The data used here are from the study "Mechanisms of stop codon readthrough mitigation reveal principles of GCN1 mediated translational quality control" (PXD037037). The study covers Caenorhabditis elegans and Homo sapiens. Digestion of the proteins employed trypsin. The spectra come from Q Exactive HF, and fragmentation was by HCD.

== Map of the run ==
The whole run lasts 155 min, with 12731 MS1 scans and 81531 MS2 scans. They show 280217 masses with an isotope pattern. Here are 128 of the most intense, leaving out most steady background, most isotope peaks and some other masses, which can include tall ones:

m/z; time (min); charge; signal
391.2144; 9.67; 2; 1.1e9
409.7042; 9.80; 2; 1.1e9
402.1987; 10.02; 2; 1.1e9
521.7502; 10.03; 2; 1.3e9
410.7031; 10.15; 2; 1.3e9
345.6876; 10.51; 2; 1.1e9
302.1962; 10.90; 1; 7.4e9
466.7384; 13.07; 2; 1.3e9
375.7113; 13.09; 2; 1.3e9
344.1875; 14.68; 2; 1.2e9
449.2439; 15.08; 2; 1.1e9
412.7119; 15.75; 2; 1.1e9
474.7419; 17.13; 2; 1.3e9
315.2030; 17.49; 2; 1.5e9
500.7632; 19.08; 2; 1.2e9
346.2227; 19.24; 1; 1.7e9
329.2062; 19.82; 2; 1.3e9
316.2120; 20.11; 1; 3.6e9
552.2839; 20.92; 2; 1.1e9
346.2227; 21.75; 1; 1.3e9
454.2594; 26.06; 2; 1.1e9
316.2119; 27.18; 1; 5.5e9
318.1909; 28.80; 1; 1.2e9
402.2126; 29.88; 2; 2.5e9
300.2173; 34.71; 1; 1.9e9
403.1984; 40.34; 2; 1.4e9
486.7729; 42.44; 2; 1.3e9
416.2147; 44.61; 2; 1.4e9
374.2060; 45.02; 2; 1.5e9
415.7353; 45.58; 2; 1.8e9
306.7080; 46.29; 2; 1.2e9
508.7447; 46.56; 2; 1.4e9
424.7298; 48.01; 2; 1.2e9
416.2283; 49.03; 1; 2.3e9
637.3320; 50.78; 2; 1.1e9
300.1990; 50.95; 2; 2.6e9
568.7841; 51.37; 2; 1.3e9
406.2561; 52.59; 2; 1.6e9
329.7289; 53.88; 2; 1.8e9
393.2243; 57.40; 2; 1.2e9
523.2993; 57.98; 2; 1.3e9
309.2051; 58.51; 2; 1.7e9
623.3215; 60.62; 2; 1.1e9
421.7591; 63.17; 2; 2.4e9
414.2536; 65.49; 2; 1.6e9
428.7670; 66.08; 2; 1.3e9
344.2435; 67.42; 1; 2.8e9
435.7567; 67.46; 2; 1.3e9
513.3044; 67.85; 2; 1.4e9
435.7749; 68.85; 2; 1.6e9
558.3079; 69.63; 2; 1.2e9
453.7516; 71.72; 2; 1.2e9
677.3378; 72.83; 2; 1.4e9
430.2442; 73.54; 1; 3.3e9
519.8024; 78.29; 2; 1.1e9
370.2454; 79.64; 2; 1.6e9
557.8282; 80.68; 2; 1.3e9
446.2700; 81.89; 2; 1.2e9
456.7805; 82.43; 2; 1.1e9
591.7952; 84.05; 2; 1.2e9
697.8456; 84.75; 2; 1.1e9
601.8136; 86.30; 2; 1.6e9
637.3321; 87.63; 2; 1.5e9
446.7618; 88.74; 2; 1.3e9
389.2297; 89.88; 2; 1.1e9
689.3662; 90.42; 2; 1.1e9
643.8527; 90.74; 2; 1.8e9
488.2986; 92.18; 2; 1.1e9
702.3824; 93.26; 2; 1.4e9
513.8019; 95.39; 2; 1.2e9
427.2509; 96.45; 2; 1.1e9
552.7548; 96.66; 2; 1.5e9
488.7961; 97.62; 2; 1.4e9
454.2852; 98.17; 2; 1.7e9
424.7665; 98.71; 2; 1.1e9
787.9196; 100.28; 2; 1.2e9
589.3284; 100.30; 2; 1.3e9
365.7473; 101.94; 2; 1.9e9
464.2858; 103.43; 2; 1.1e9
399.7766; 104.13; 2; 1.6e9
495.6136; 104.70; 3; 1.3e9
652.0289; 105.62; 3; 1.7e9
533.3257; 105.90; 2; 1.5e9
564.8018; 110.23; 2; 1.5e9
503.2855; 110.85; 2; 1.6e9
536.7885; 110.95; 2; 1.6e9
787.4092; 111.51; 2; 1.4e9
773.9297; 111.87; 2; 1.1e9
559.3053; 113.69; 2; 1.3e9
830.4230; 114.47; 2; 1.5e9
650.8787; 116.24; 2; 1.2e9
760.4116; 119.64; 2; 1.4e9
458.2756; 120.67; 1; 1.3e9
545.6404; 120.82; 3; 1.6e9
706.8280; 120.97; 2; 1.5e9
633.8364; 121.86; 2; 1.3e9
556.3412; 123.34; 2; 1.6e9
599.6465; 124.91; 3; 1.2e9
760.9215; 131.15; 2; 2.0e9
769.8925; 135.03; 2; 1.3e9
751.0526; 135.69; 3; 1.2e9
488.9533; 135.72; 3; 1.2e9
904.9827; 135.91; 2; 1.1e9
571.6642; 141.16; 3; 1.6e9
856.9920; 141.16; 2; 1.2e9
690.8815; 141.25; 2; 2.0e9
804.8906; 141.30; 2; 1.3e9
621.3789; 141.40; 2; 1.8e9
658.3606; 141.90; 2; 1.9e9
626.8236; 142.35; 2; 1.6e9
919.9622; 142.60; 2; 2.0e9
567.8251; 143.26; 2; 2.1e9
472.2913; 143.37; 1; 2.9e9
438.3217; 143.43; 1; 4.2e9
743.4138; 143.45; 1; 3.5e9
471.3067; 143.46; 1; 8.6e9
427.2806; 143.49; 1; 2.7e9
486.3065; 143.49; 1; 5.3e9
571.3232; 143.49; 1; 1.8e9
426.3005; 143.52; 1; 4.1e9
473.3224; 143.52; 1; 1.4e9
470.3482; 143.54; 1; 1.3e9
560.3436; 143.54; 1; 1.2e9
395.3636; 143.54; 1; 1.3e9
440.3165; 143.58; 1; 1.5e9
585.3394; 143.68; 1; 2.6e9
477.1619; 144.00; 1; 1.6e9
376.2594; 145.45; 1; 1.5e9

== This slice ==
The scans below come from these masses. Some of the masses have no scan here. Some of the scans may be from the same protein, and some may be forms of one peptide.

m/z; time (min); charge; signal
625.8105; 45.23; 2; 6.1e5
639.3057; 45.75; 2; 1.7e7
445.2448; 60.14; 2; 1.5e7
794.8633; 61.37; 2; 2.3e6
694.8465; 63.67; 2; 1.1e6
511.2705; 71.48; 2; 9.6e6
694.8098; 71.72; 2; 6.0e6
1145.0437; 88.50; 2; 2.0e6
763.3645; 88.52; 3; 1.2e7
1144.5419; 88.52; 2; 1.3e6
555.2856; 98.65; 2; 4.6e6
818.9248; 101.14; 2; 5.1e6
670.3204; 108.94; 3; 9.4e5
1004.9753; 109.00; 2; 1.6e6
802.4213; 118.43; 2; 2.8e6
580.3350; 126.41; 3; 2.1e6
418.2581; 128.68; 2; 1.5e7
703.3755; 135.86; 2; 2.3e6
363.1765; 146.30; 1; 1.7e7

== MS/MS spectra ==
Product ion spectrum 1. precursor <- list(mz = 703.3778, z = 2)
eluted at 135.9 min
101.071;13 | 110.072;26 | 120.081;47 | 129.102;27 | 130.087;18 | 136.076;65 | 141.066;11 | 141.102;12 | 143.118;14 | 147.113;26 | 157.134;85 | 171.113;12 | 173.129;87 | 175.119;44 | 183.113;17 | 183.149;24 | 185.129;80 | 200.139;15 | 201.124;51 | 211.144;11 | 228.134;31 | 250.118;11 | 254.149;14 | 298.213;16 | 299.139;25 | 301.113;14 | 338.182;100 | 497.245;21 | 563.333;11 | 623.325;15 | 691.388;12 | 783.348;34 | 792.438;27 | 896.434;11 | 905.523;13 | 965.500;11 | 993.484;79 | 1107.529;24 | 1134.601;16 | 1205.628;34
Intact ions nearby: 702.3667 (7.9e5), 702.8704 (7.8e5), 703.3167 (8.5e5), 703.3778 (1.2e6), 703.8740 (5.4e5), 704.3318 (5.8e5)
Potential peptides:
#1 TVANDLTQFLQR, probability 0.99
Protein: isoleucine--tRNA ligase (irs-2, Q7Z261)
What each peak is: 175.119 -> y1; 563.333 -> y4; 691.388 -> y5; 792.438 -> y6; 905.523 -> y7; 1134.601 -> y9; 1205.628 -> y10; 201.124 -> b2; 183.113 -> b2-H2O; 254.149 -> b3-H2O; 173.129 -> a2; 301.113 -> int. AND; 101.071 -> immonium Q; 120.081 -> immonium F

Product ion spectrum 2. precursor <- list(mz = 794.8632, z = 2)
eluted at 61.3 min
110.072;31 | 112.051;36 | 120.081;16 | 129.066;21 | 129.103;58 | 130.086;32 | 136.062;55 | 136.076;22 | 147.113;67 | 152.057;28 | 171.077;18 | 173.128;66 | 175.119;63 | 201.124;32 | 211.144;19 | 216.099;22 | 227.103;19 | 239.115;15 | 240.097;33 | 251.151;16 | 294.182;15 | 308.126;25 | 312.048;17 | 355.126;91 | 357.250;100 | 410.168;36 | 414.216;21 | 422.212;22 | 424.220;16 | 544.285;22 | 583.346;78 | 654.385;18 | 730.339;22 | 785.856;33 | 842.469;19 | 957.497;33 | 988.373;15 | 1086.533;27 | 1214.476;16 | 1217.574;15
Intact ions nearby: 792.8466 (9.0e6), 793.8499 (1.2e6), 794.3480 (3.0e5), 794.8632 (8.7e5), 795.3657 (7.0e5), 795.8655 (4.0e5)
Potential peptides:
#1 QQDMEDSTAPEPLK, probability 0.99
Protein: Large ribosomal subunit protein bL28m (mrpl-28, O76606)
What each peak is: 147.113 -> y1; 357.250 -> y3; 583.346 -> y5; 654.385 -> y6; 842.469 -> y8; 957.497 -> y9; 1086.533 -> y10; 1217.574 -> y11; 129.103 -> y1-H2O; 130.086 -> y1-NH3; 239.115 -> b2-H2O; 240.097 -> b2-NH3; 355.126 -> b3-NH3; 988.373 -> b9-H2O; 1214.476 -> b11-H2O; 785.856 -> precursor-H2O²⁺; 211.144 -> int. PL; 227.103 -> int. PE

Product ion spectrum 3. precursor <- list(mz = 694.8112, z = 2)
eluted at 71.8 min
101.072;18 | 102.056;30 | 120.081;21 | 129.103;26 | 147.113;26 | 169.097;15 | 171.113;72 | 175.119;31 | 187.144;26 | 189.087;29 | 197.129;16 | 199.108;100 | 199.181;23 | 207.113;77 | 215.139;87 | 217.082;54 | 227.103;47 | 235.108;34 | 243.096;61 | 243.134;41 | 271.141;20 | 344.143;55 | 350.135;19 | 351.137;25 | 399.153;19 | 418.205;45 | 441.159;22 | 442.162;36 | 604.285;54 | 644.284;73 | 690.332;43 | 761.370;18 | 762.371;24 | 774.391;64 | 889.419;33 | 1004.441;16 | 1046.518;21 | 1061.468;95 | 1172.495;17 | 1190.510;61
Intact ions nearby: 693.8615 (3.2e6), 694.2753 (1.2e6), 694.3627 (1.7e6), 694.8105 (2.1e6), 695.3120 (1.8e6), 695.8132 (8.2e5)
Potential peptides:
#1 TPEGDDGLWGGER, probability 0.99
Protein: Large ribosomal subunit protein bL28m (mrpl-28, O76606)
What each peak is: 175.119 -> y1; 418.205 -> y4; 604.285 -> y5; 774.391 -> y7; 889.419 -> y8; 1004.441 -> y9; 1061.468 -> y10; 1190.510 -> y11; 644.284 -> y12²⁺; 199.108 -> b2; 1172.495 -> y11-H2O; 171.113 -> a2; 227.103 -> int. PE; 399.153 -> int. PEGD; 102.056 -> immonium E

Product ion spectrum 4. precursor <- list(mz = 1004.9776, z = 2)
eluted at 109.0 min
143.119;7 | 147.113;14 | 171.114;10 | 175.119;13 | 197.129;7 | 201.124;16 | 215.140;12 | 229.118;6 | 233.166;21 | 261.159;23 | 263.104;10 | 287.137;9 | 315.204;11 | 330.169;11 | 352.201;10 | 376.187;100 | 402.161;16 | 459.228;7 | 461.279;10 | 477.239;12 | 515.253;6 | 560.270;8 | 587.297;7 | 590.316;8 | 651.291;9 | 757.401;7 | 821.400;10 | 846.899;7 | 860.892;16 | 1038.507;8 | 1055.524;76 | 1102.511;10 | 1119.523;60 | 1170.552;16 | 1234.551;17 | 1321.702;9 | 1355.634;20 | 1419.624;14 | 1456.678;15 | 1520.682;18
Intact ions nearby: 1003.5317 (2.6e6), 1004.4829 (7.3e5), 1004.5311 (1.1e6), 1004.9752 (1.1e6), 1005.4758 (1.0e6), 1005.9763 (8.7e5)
Potential peptides:
#1 LFDITGQDPSNGLNNM(ox)TR, probability 0.99
Protein: Argonaute protein wago-1 (wago-1, Q21770)
What each peak is: 175.119 -> y1; 651.291 -> y5; 821.400 -> y7; 1119.523 -> y10; 560.270 -> y10²⁺; 1234.551 -> y11; 1419.624 -> y13; 1520.682 -> y14; 261.159 -> b2; 376.187 -> b3; 590.316 -> b5; 1055.524 -> y10-CH4SO; 1102.511 -> y10-NH3; 1355.634 -> y13-CH4SO; 1456.678 -> y14-CH4SO; 757.401 -> b7-H2O; 1170.552 -> b11-H2O; 233.166 -> a2; 143.119 -> int. GL-CO; 171.114 -> int. GL; 197.129 -> int. IT-H2O; 201.124 -> int. DI-CO; 215.140 -> int. IT; 229.118 -> int. DI; 263.104 -> int. FD; 287.137 -> int. TGQ; 330.169 -> int. DIT; 402.161 -> int. TGQD; 477.239 -> int. FDIT

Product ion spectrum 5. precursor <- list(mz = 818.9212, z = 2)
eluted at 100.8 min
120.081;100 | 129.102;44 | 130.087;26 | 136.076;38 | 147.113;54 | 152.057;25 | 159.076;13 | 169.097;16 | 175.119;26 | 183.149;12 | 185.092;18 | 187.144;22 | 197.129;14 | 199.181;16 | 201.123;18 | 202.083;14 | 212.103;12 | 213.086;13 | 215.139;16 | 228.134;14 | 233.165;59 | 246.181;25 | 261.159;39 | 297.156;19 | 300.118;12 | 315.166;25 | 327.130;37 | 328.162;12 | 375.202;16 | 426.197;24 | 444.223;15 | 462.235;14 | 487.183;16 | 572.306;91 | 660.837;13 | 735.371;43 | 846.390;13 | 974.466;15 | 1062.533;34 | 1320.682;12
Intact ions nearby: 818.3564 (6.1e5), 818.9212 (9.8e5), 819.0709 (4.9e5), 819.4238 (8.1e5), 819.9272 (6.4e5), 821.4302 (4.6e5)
Potential peptides:
#1 FLNSLAQQYPNDVK, probability 0.99
Protein: Peptidase M14 carboxypeptidase A domain-containing protein (CELE_F02D8.4, G5EC96)
What each peak is: 147.113 -> y1; 246.181 -> y2; 572.306 -> y5; 735.371 -> y6; 1062.533 -> y9; 261.159 -> b2; 375.202 -> b3; 462.235 -> b4; 129.102 -> y1-H2O; 130.087 -> y1-NH3; 846.390 -> y7-NH3; 974.466 -> y8-NH3; 444.223 -> b4-H2O; 233.165 -> a2; 201.123 -> int. SL; 202.083 -> int. NS; 212.103 -> int. PN; 228.134 -> int. LN; 297.156 -> int. LNS-H2O; 315.166 -> int. LNS; 327.130 -> int. PND; 328.162 -> int. AQQ; 426.197 -> int. PNDV; 120.081 -> immonium F; 136.076 -> immonium Y

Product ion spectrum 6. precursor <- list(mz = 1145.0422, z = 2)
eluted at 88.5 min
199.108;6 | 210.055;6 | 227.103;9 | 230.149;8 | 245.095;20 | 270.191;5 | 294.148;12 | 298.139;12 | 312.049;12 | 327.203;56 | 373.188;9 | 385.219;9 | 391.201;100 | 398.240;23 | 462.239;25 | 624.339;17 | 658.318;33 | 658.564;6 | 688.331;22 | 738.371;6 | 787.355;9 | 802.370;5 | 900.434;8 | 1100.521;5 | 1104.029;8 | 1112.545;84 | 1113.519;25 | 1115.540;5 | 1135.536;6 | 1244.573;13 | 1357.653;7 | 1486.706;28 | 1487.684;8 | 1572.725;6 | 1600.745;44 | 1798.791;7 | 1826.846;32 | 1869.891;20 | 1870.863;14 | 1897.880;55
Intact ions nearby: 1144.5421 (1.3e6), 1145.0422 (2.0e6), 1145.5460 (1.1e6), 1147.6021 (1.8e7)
Potential peptides:
#1 LRDGTDEISQELENPEAPM(ox)K as its M+1 isotope, probability 0.95
Protein: Large ribosomal subunit protein bL28m (mrpl-28, O76606)
What each peak is: 294.148 -> y2; 391.201 -> y3; 462.239 -> y4; 688.331 -> y6; 802.370 -> y7; 270.191 -> b2; 385.219 -> b3; 658.318 -> b6; 787.355 -> b7; 900.434 -> b8; 1115.540 -> b10; 1244.573 -> b11; 1357.653 -> b12; 1486.706 -> b13; 1600.745 -> b14; 1826.846 -> b16; 1897.880 -> b17; 230.149 -> y2-CH4SO; 327.203 -> y3-CH4SO; 373.188 -> y3-H2O; 398.240 -> y4-CH4SO; 624.339 -> y6-CH4SO; 1869.891 -> a17; 1112.545 -> precursor-CH4SO²⁺; 1135.536 -> precursor-H2O²⁺; 199.108 -> int. PE-CO; 227.103 -> int. PE; 245.095 -> int. PM(ox); 298.139 -> int. PEA

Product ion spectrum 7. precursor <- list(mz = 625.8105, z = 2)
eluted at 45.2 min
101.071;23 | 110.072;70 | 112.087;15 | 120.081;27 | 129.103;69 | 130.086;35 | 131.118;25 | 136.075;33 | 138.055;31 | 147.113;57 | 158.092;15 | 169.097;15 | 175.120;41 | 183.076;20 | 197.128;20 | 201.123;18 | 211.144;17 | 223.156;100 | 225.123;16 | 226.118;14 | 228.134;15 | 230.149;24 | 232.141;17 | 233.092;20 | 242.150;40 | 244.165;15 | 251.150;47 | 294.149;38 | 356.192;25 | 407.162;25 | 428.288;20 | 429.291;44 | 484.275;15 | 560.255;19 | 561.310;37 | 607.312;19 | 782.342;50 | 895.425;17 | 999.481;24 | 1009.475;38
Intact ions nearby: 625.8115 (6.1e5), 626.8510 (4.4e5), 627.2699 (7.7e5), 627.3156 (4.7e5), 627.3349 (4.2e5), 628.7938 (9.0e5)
Potential peptides:
#1 LQNIGNSYEGR, probability 0.99
Protein: Peptidase M14 carboxypeptidase A domain-containing protein (CELE_F02D8.4, G5EC96)
What each peak is: 175.120 -> y1; 232.141 -> y2; 782.342 -> y7; 895.425 -> y8; 1009.475 -> y9; 242.150 -> b2; 356.192 -> b3; 158.092 -> y1-NH3; 560.255 -> y10-H2O²⁺; 225.123 -> b2-NH3; 101.071 -> immonium Q; 112.087 -> immonium R-NH3; 136.075 -> immonium Y

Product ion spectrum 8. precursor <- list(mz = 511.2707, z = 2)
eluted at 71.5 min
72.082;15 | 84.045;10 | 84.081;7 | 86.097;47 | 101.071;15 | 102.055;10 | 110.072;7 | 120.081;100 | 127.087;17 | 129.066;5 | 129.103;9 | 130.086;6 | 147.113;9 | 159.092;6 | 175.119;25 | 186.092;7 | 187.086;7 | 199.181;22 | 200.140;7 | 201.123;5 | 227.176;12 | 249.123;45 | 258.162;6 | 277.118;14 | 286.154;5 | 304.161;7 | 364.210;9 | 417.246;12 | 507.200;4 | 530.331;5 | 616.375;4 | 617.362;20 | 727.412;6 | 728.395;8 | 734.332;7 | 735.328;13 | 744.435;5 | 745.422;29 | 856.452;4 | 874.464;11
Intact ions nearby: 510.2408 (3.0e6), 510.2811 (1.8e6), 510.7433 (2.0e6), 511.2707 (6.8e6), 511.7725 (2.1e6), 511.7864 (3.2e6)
Potential peptides:
#1 FEQSLLER, probability 0.99
Protein: Large ribosomal subunit protein bL28m (mrpl-28, O76606)
What each peak is: 175.119 -> y1; 304.161 -> y2; 417.246 -> y3; 530.331 -> y4; 617.362 -> y5; 745.422 -> y6; 874.464 -> y7; 277.118 -> b2; 286.154 -> y2-H2O; 727.412 -> y6-H2O; 728.395 -> y6-NH3; 364.210 -> y6-H2O²⁺; 856.452 -> y7-H2O; 249.123 -> a2; 199.181 -> int. LL-CO; 201.123 -> int. SL; 227.176 -> int. LL; 84.045 -> immonium E-H2O; 86.097 -> immonium L/I; 101.071 -> immonium Q; 102.055 -> immonium E; 120.081 -> immonium F

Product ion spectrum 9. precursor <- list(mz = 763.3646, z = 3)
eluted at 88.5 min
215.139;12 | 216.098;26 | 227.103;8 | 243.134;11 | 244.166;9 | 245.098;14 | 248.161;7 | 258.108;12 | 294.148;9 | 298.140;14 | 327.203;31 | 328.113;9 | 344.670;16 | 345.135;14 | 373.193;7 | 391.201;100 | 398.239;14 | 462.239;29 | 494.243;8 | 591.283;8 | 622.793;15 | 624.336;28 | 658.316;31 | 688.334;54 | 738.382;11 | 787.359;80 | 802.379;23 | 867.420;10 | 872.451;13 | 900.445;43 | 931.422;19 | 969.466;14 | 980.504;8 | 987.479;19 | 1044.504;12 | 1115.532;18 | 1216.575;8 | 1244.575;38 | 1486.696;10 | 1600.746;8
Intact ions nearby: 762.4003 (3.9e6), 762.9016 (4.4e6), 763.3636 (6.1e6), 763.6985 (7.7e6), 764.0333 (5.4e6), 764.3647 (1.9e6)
Potential peptides:
#1 LRDGTDEISQELENPEAPM(ox)K, probability 0.99
Protein: Large ribosomal subunit protein bL28m (mrpl-28, O76606)
What each peak is: 294.148 -> y2; 391.201 -> y3; 462.239 -> y4; 591.283 -> y5; 688.334 -> y6; 344.670 -> y6²⁺; 802.379 -> y7; 931.422 -> y8; 1044.504 -> y9; 658.316 -> b6; 787.359 -> b7; 900.445 -> b8; 987.479 -> b9; 494.243 -> b9²⁺; 1115.532 -> b10; 1244.575 -> b11; 622.793 -> b11²⁺; 1486.696 -> b13; 1600.746 -> b14; 327.203 -> y3-CH4SO; 373.193 -> y3-H2O; 398.239 -> y4-CH4SO; 624.336 -> y6-CH4SO; 738.382 -> y7-CH4SO; 867.420 -> y8-CH4SO; 980.504 -> y9-CH4SO; 969.466 -> b9-H2O; 872.451 -> a8; 1216.575 -> a11; 215.139 -> int. EI-CO; 216.098 -> int. SQ; 227.103 -> int. PE; 243.134 -> int. EI; 245.098 -> int. PM(ox); 258.108 -> int. QE; 298.140 -> int. PEA

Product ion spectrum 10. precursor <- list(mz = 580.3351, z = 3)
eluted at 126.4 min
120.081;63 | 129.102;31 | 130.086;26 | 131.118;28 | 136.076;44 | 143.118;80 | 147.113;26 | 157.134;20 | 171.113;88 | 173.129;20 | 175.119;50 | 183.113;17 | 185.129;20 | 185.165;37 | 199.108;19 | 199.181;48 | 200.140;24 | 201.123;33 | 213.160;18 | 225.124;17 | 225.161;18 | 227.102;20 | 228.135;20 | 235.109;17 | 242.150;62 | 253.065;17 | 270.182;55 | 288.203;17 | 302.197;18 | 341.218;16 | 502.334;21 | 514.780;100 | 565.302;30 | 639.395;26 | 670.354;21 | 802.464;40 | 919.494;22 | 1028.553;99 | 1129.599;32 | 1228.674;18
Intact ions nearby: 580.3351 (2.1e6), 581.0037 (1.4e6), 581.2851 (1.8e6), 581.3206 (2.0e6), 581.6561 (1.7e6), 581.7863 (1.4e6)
Potential peptides:
#1 GIVLQVTPEYHTILR, probability 0.99
Protein: isoleucine--tRNA ligase (irs-2, Q7Z261)
What each peak is: 175.119 -> y1; 288.203 -> y2; 502.334 -> y4; 639.395 -> y5; 802.464 -> y6; 1028.553 -> y8; 514.780 -> y8²⁺; 1129.599 -> y9; 565.302 -> y9²⁺; 1228.674 -> y10; 171.113 -> b2; 270.182 -> b3; 670.354 -> y11-NH3²⁺; 143.118 -> a2; 173.129 -> int. VT-CO; 183.113 -> int. VT-H2O; 185.165 -> int. IV-CO; 199.108 -> int. TP; 200.140 -> int. QV-CO; 201.123 -> int. VT; 213.160 -> int. IV; 227.102 -> int. PE; 228.135 -> int. QV; 242.150 -> int. LQ; 341.218 -> int. VLQ; 136.076 -> immonium Y

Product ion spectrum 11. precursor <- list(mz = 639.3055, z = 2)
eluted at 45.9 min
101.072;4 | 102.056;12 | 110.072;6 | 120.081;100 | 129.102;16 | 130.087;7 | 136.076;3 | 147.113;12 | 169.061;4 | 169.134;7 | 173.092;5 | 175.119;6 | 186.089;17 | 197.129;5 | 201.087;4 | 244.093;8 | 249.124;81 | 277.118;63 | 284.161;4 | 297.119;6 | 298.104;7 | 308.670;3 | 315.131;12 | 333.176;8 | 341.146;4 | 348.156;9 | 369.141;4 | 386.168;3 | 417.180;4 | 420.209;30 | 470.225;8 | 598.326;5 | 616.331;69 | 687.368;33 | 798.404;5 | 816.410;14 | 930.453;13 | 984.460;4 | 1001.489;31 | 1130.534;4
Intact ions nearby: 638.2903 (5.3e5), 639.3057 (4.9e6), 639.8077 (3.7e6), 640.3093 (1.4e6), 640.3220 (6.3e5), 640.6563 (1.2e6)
Potential peptides:
#1 FEANEAPVSGEK, probability 0.99
Protein: Ribosome biogenesis regulatory protein homolog (rrsr-1, Q9XVT0)
What each peak is: 147.113 -> y1; 333.176 -> y3; 420.209 -> y4; 616.331 -> y6; 308.670 -> y6²⁺; 687.368 -> y7; 816.410 -> y8; 930.453 -> y9; 1001.489 -> y10; 1130.534 -> y11; 277.118 -> b2; 348.156 -> b3; 129.102 -> y1-H2O; 130.087 -> y1-NH3; 598.326 -> y6-H2O; 798.404 -> y8-H2O; 249.124 -> a2; 169.134 -> int. PV-CO; 173.092 -> int. EA-CO; 186.089 -> int. AN; 197.129 -> int. PV; 201.087 -> int. EA; 244.093 -> int. NE; 284.161 -> int. PVS; 297.119 -> int. EAN-H2O; 315.131 -> int. EAN; 386.168 -> int. ANEA; 470.225 -> int. PVSGE; 102.056 -> immonium E; 120.081 -> immonium F

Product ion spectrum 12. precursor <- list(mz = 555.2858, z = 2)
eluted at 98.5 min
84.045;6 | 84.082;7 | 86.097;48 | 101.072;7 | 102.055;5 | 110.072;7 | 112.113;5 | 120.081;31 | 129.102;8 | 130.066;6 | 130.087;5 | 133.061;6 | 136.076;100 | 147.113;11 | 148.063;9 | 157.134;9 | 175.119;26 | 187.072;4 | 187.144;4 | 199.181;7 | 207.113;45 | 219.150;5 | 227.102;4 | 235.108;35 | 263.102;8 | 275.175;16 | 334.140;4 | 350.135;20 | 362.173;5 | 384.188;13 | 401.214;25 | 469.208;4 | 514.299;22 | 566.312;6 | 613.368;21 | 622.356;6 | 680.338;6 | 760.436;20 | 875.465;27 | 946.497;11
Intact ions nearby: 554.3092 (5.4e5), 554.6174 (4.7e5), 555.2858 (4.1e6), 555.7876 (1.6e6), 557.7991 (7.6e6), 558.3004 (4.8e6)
Potential peptides:
#1 YADFVIPER, probability 0.99
Protein: Large ribosomal subunit protein bL28m (mrpl-28, O76606)
What each peak is: 175.119 -> y1; 401.214 -> y3; 514.299 -> y4; 613.368 -> y5; 760.436 -> y6; 875.465 -> y7; 946.497 -> y8; 235.108 -> b2; 350.135 -> b3; 384.188 -> y3-NH3; 207.113 -> a2; 187.072 -> int. AD; 227.102 -> int. PE; 263.102 -> int. DF; 334.140 -> int. ADF; 362.173 -> int. DFV; 84.045 -> immonium E-H2O; 86.097 -> immonium L/I; 102.055 -> immonium E; 120.081 -> immonium F; 136.076 -> immonium Y

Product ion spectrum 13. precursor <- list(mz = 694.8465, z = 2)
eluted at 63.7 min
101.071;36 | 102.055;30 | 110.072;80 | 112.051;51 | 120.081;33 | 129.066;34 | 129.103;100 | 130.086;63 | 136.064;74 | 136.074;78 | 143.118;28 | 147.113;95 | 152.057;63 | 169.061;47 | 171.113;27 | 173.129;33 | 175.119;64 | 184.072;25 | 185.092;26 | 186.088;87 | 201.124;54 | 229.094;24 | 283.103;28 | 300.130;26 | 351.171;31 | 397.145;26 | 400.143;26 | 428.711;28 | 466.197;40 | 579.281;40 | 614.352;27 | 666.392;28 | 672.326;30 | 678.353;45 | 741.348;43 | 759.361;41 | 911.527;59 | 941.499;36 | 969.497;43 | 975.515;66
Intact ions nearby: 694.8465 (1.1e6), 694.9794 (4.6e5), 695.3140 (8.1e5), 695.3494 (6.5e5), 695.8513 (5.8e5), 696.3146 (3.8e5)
Potential peptides:
#1 GQNNPSLVIDGM(ox)K, probability 0.99
Protein: Argonaute protein wago-1 (wago-1, Q21770)
What each peak is: 147.113 -> y1; 351.171 -> y3; 466.197 -> y4; 579.281 -> y5; 678.353 -> y6; 975.515 -> y9; 186.088 -> b2; 300.130 -> b3; 129.103 -> y1-H2O; 130.086 -> y1-NH3; 614.352 -> y6-CH4SO; 911.527 -> y9-CH4SO; 169.061 -> b2-NH3; 283.103 -> b3-NH3; 397.145 -> b4-NH3; 101.071 -> immonium Q

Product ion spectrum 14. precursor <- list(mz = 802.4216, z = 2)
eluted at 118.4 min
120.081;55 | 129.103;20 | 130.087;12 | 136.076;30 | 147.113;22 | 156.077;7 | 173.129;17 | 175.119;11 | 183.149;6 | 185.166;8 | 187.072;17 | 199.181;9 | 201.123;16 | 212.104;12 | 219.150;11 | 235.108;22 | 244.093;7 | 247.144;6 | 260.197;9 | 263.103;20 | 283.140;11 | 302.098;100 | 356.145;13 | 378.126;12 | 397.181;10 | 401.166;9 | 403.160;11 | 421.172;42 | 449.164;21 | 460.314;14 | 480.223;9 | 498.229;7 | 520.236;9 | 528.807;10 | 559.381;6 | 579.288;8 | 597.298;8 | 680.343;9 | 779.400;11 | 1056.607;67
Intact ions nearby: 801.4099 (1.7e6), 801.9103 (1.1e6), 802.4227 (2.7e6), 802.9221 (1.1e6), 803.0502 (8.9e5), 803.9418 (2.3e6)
Potential peptides:
#1 ADDFVPNANTVTVLK, probability 0.99
Protein: TraB domain-containing protein (CELE_F38A5.2, H2KZA2)
What each peak is: 147.113 -> y1; 260.197 -> y2; 460.314 -> y4; 559.381 -> y5; 1056.607 -> y10; 528.807 -> y10²⁺; 187.072 -> b2; 302.098 -> b3; 449.164 -> b4; 129.103 -> y1-H2O; 130.087 -> y1-NH3; 421.172 -> a4; 173.129 -> int. TV-CO; 201.123 -> int. TV; 212.104 -> int. PN; 219.150 -> int. FV-CO; 235.108 -> int. DF-CO; 247.144 -> int. FV; 263.103 -> int. DF; 283.140 -> int. PNA; 397.181 -> int. PNAN; 498.229 -> int. PNANT; 597.298 -> int. PNANTV; 120.081 -> immonium F

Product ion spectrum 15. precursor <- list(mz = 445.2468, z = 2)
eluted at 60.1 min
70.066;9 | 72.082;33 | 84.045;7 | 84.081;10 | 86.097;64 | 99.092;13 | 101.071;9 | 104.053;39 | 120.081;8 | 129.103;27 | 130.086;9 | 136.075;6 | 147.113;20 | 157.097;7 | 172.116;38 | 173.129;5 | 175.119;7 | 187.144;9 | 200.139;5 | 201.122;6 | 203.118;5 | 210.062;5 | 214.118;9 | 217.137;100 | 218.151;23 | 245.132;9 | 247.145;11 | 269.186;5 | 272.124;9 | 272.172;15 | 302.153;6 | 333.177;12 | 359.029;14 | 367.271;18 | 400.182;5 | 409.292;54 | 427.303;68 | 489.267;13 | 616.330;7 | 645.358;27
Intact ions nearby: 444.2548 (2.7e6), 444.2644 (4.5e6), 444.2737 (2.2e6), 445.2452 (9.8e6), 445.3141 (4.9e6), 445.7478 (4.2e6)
Potential peptides:
#1 MIGVGVDAK, probability 0.99
Protein: Ribosome biogenesis regulatory protein homolog (rrsr-1, Q9XVT0)
What each peak is: 147.113 -> y1; 218.151 -> y2; 333.177 -> y3; 489.267 -> y5; 645.358 -> y7; 245.132 -> b2; 302.153 -> b3; 129.103 -> y1-H2O; 130.086 -> y1-NH3; 200.139 -> y2-H2O; 201.122 -> y2-NH3; 217.137 -> a2; 157.097 -> int. GV; 214.118 -> int. GVG; 272.124 -> int. GVD; 72.082 -> immonium V; 84.081 -> immonium K-NH3; 86.097 -> immonium L/I; 104.053 -> immonium M

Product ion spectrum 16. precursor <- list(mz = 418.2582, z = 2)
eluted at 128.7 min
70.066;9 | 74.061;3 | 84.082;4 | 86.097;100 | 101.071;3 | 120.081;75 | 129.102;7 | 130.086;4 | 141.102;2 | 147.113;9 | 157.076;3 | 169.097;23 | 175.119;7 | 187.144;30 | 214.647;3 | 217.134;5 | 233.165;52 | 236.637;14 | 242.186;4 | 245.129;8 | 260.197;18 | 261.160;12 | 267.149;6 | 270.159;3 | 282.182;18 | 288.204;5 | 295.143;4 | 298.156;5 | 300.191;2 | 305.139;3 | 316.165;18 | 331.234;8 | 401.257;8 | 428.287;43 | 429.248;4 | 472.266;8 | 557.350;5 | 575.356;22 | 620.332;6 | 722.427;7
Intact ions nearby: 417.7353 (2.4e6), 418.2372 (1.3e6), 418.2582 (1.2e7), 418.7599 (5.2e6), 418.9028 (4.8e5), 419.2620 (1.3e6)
Potential peptides:
#1 LFFPALK, probability 0.95
Protein: Large ribosomal subunit protein bL28m (mrpl-28, O76606)
What each peak is: 147.113 -> y1; 260.197 -> y2; 331.234 -> y3; 428.287 -> y4; 214.647 -> y4²⁺; 575.356 -> y5; 722.427 -> y6; 261.160 -> b2; 129.102 -> y1-H2O; 130.086 -> y1-NH3; 242.186 -> y2-H2O; 233.165 -> a2; 141.102 -> int. PA-CO; 169.097 -> int. PA; 217.134 -> int. FP-CO; 245.129 -> int. FP; 267.149 -> int. FF-CO; 282.182 -> int. PAL; 295.143 -> int. FF; 316.165 -> int. FPA; 429.248 -> int. FPAL; 70.066 -> immonium P; 84.082 -> immonium K-NH3; 86.097 -> immonium L/I; 120.081 -> immonium F

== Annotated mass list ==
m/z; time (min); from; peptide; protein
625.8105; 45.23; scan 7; LQNIGNSYEGR; Peptidase M14 carboxypeptidase A domain-containing protein (G5EC96)
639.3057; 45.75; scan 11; FEANEAPVSGEK; rrsr-1
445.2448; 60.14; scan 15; MIGVGVDAK; rrsr-1
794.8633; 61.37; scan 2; QQDMEDSTAPEPLK; mrpl-28
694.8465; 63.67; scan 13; GQNNPSLVIDGM(ox)K; wago-1
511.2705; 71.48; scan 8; FEQSLLER; mrpl-28
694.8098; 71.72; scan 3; TPEGDDGLWGGER; mrpl-28
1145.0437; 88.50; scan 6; LRDGTDEISQELENPEAPM(ox)K as its M+1 isotope; mrpl-28
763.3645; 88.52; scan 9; LRDGTDEISQELENPEAPM(ox)K; mrpl-28
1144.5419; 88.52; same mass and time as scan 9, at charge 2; LRDGTDEISQELENPEAPM(ox)K; mrpl-28
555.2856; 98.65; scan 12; YADFVIPER; mrpl-28
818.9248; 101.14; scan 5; FLNSLAQQYPNDVK; Peptidase M14 carboxypeptidase A domain-containing protein (G5EC96)
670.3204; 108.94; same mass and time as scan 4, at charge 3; LFDITGQDPSNGLNNM(ox)TR; wago-1
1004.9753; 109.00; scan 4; LFDITGQDPSNGLNNM(ox)TR; wago-1
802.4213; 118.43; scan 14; ADDFVPNANTVTVLK; TraB domain-containing protein (H2KZA2)
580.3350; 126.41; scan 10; GIVLQVTPEYHTILR; irs-2
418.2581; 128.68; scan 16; LFFPALK; mrpl-28
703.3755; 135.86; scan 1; TVANDLTQFLQR; irs-2
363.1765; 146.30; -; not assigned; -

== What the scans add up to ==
- Scans 1 and 10: 2 peptides of isoleucine--tRNA ligase (irs-2, Q7Z261). These scans cover residues 771-782 and 894-908 of its 972 residues.
- Scans 2, 3, 6, 8, 9, 12 and 16: 6 peptides of Large ribosomal subunit protein bL28m (mrpl-28, O76606). These scans cover residues 95-107, 132-138, 217-225, 241-254 and 257-284 of its 310 residues.
- Scans 4 and 13: 2 peptides of Argonaute protein wago-1 (wago-1, Q21770). These scans cover residues 302-314 and 327-344 of its 945 residues.
- Scans 5 and 7: 2 peptides of Peptidase M14 carboxypeptidase A domain-containing protein (CELE_F02D8.4, G5EC96). These scans cover residues 128-152 of its 448 residues.
- Scans 11 and 15: 2 peptides of Ribosome biogenesis regulatory protein homolog (rrsr-1, Q9XVT0). These scans cover residues 187-195 and 238-249 of its 333 residues.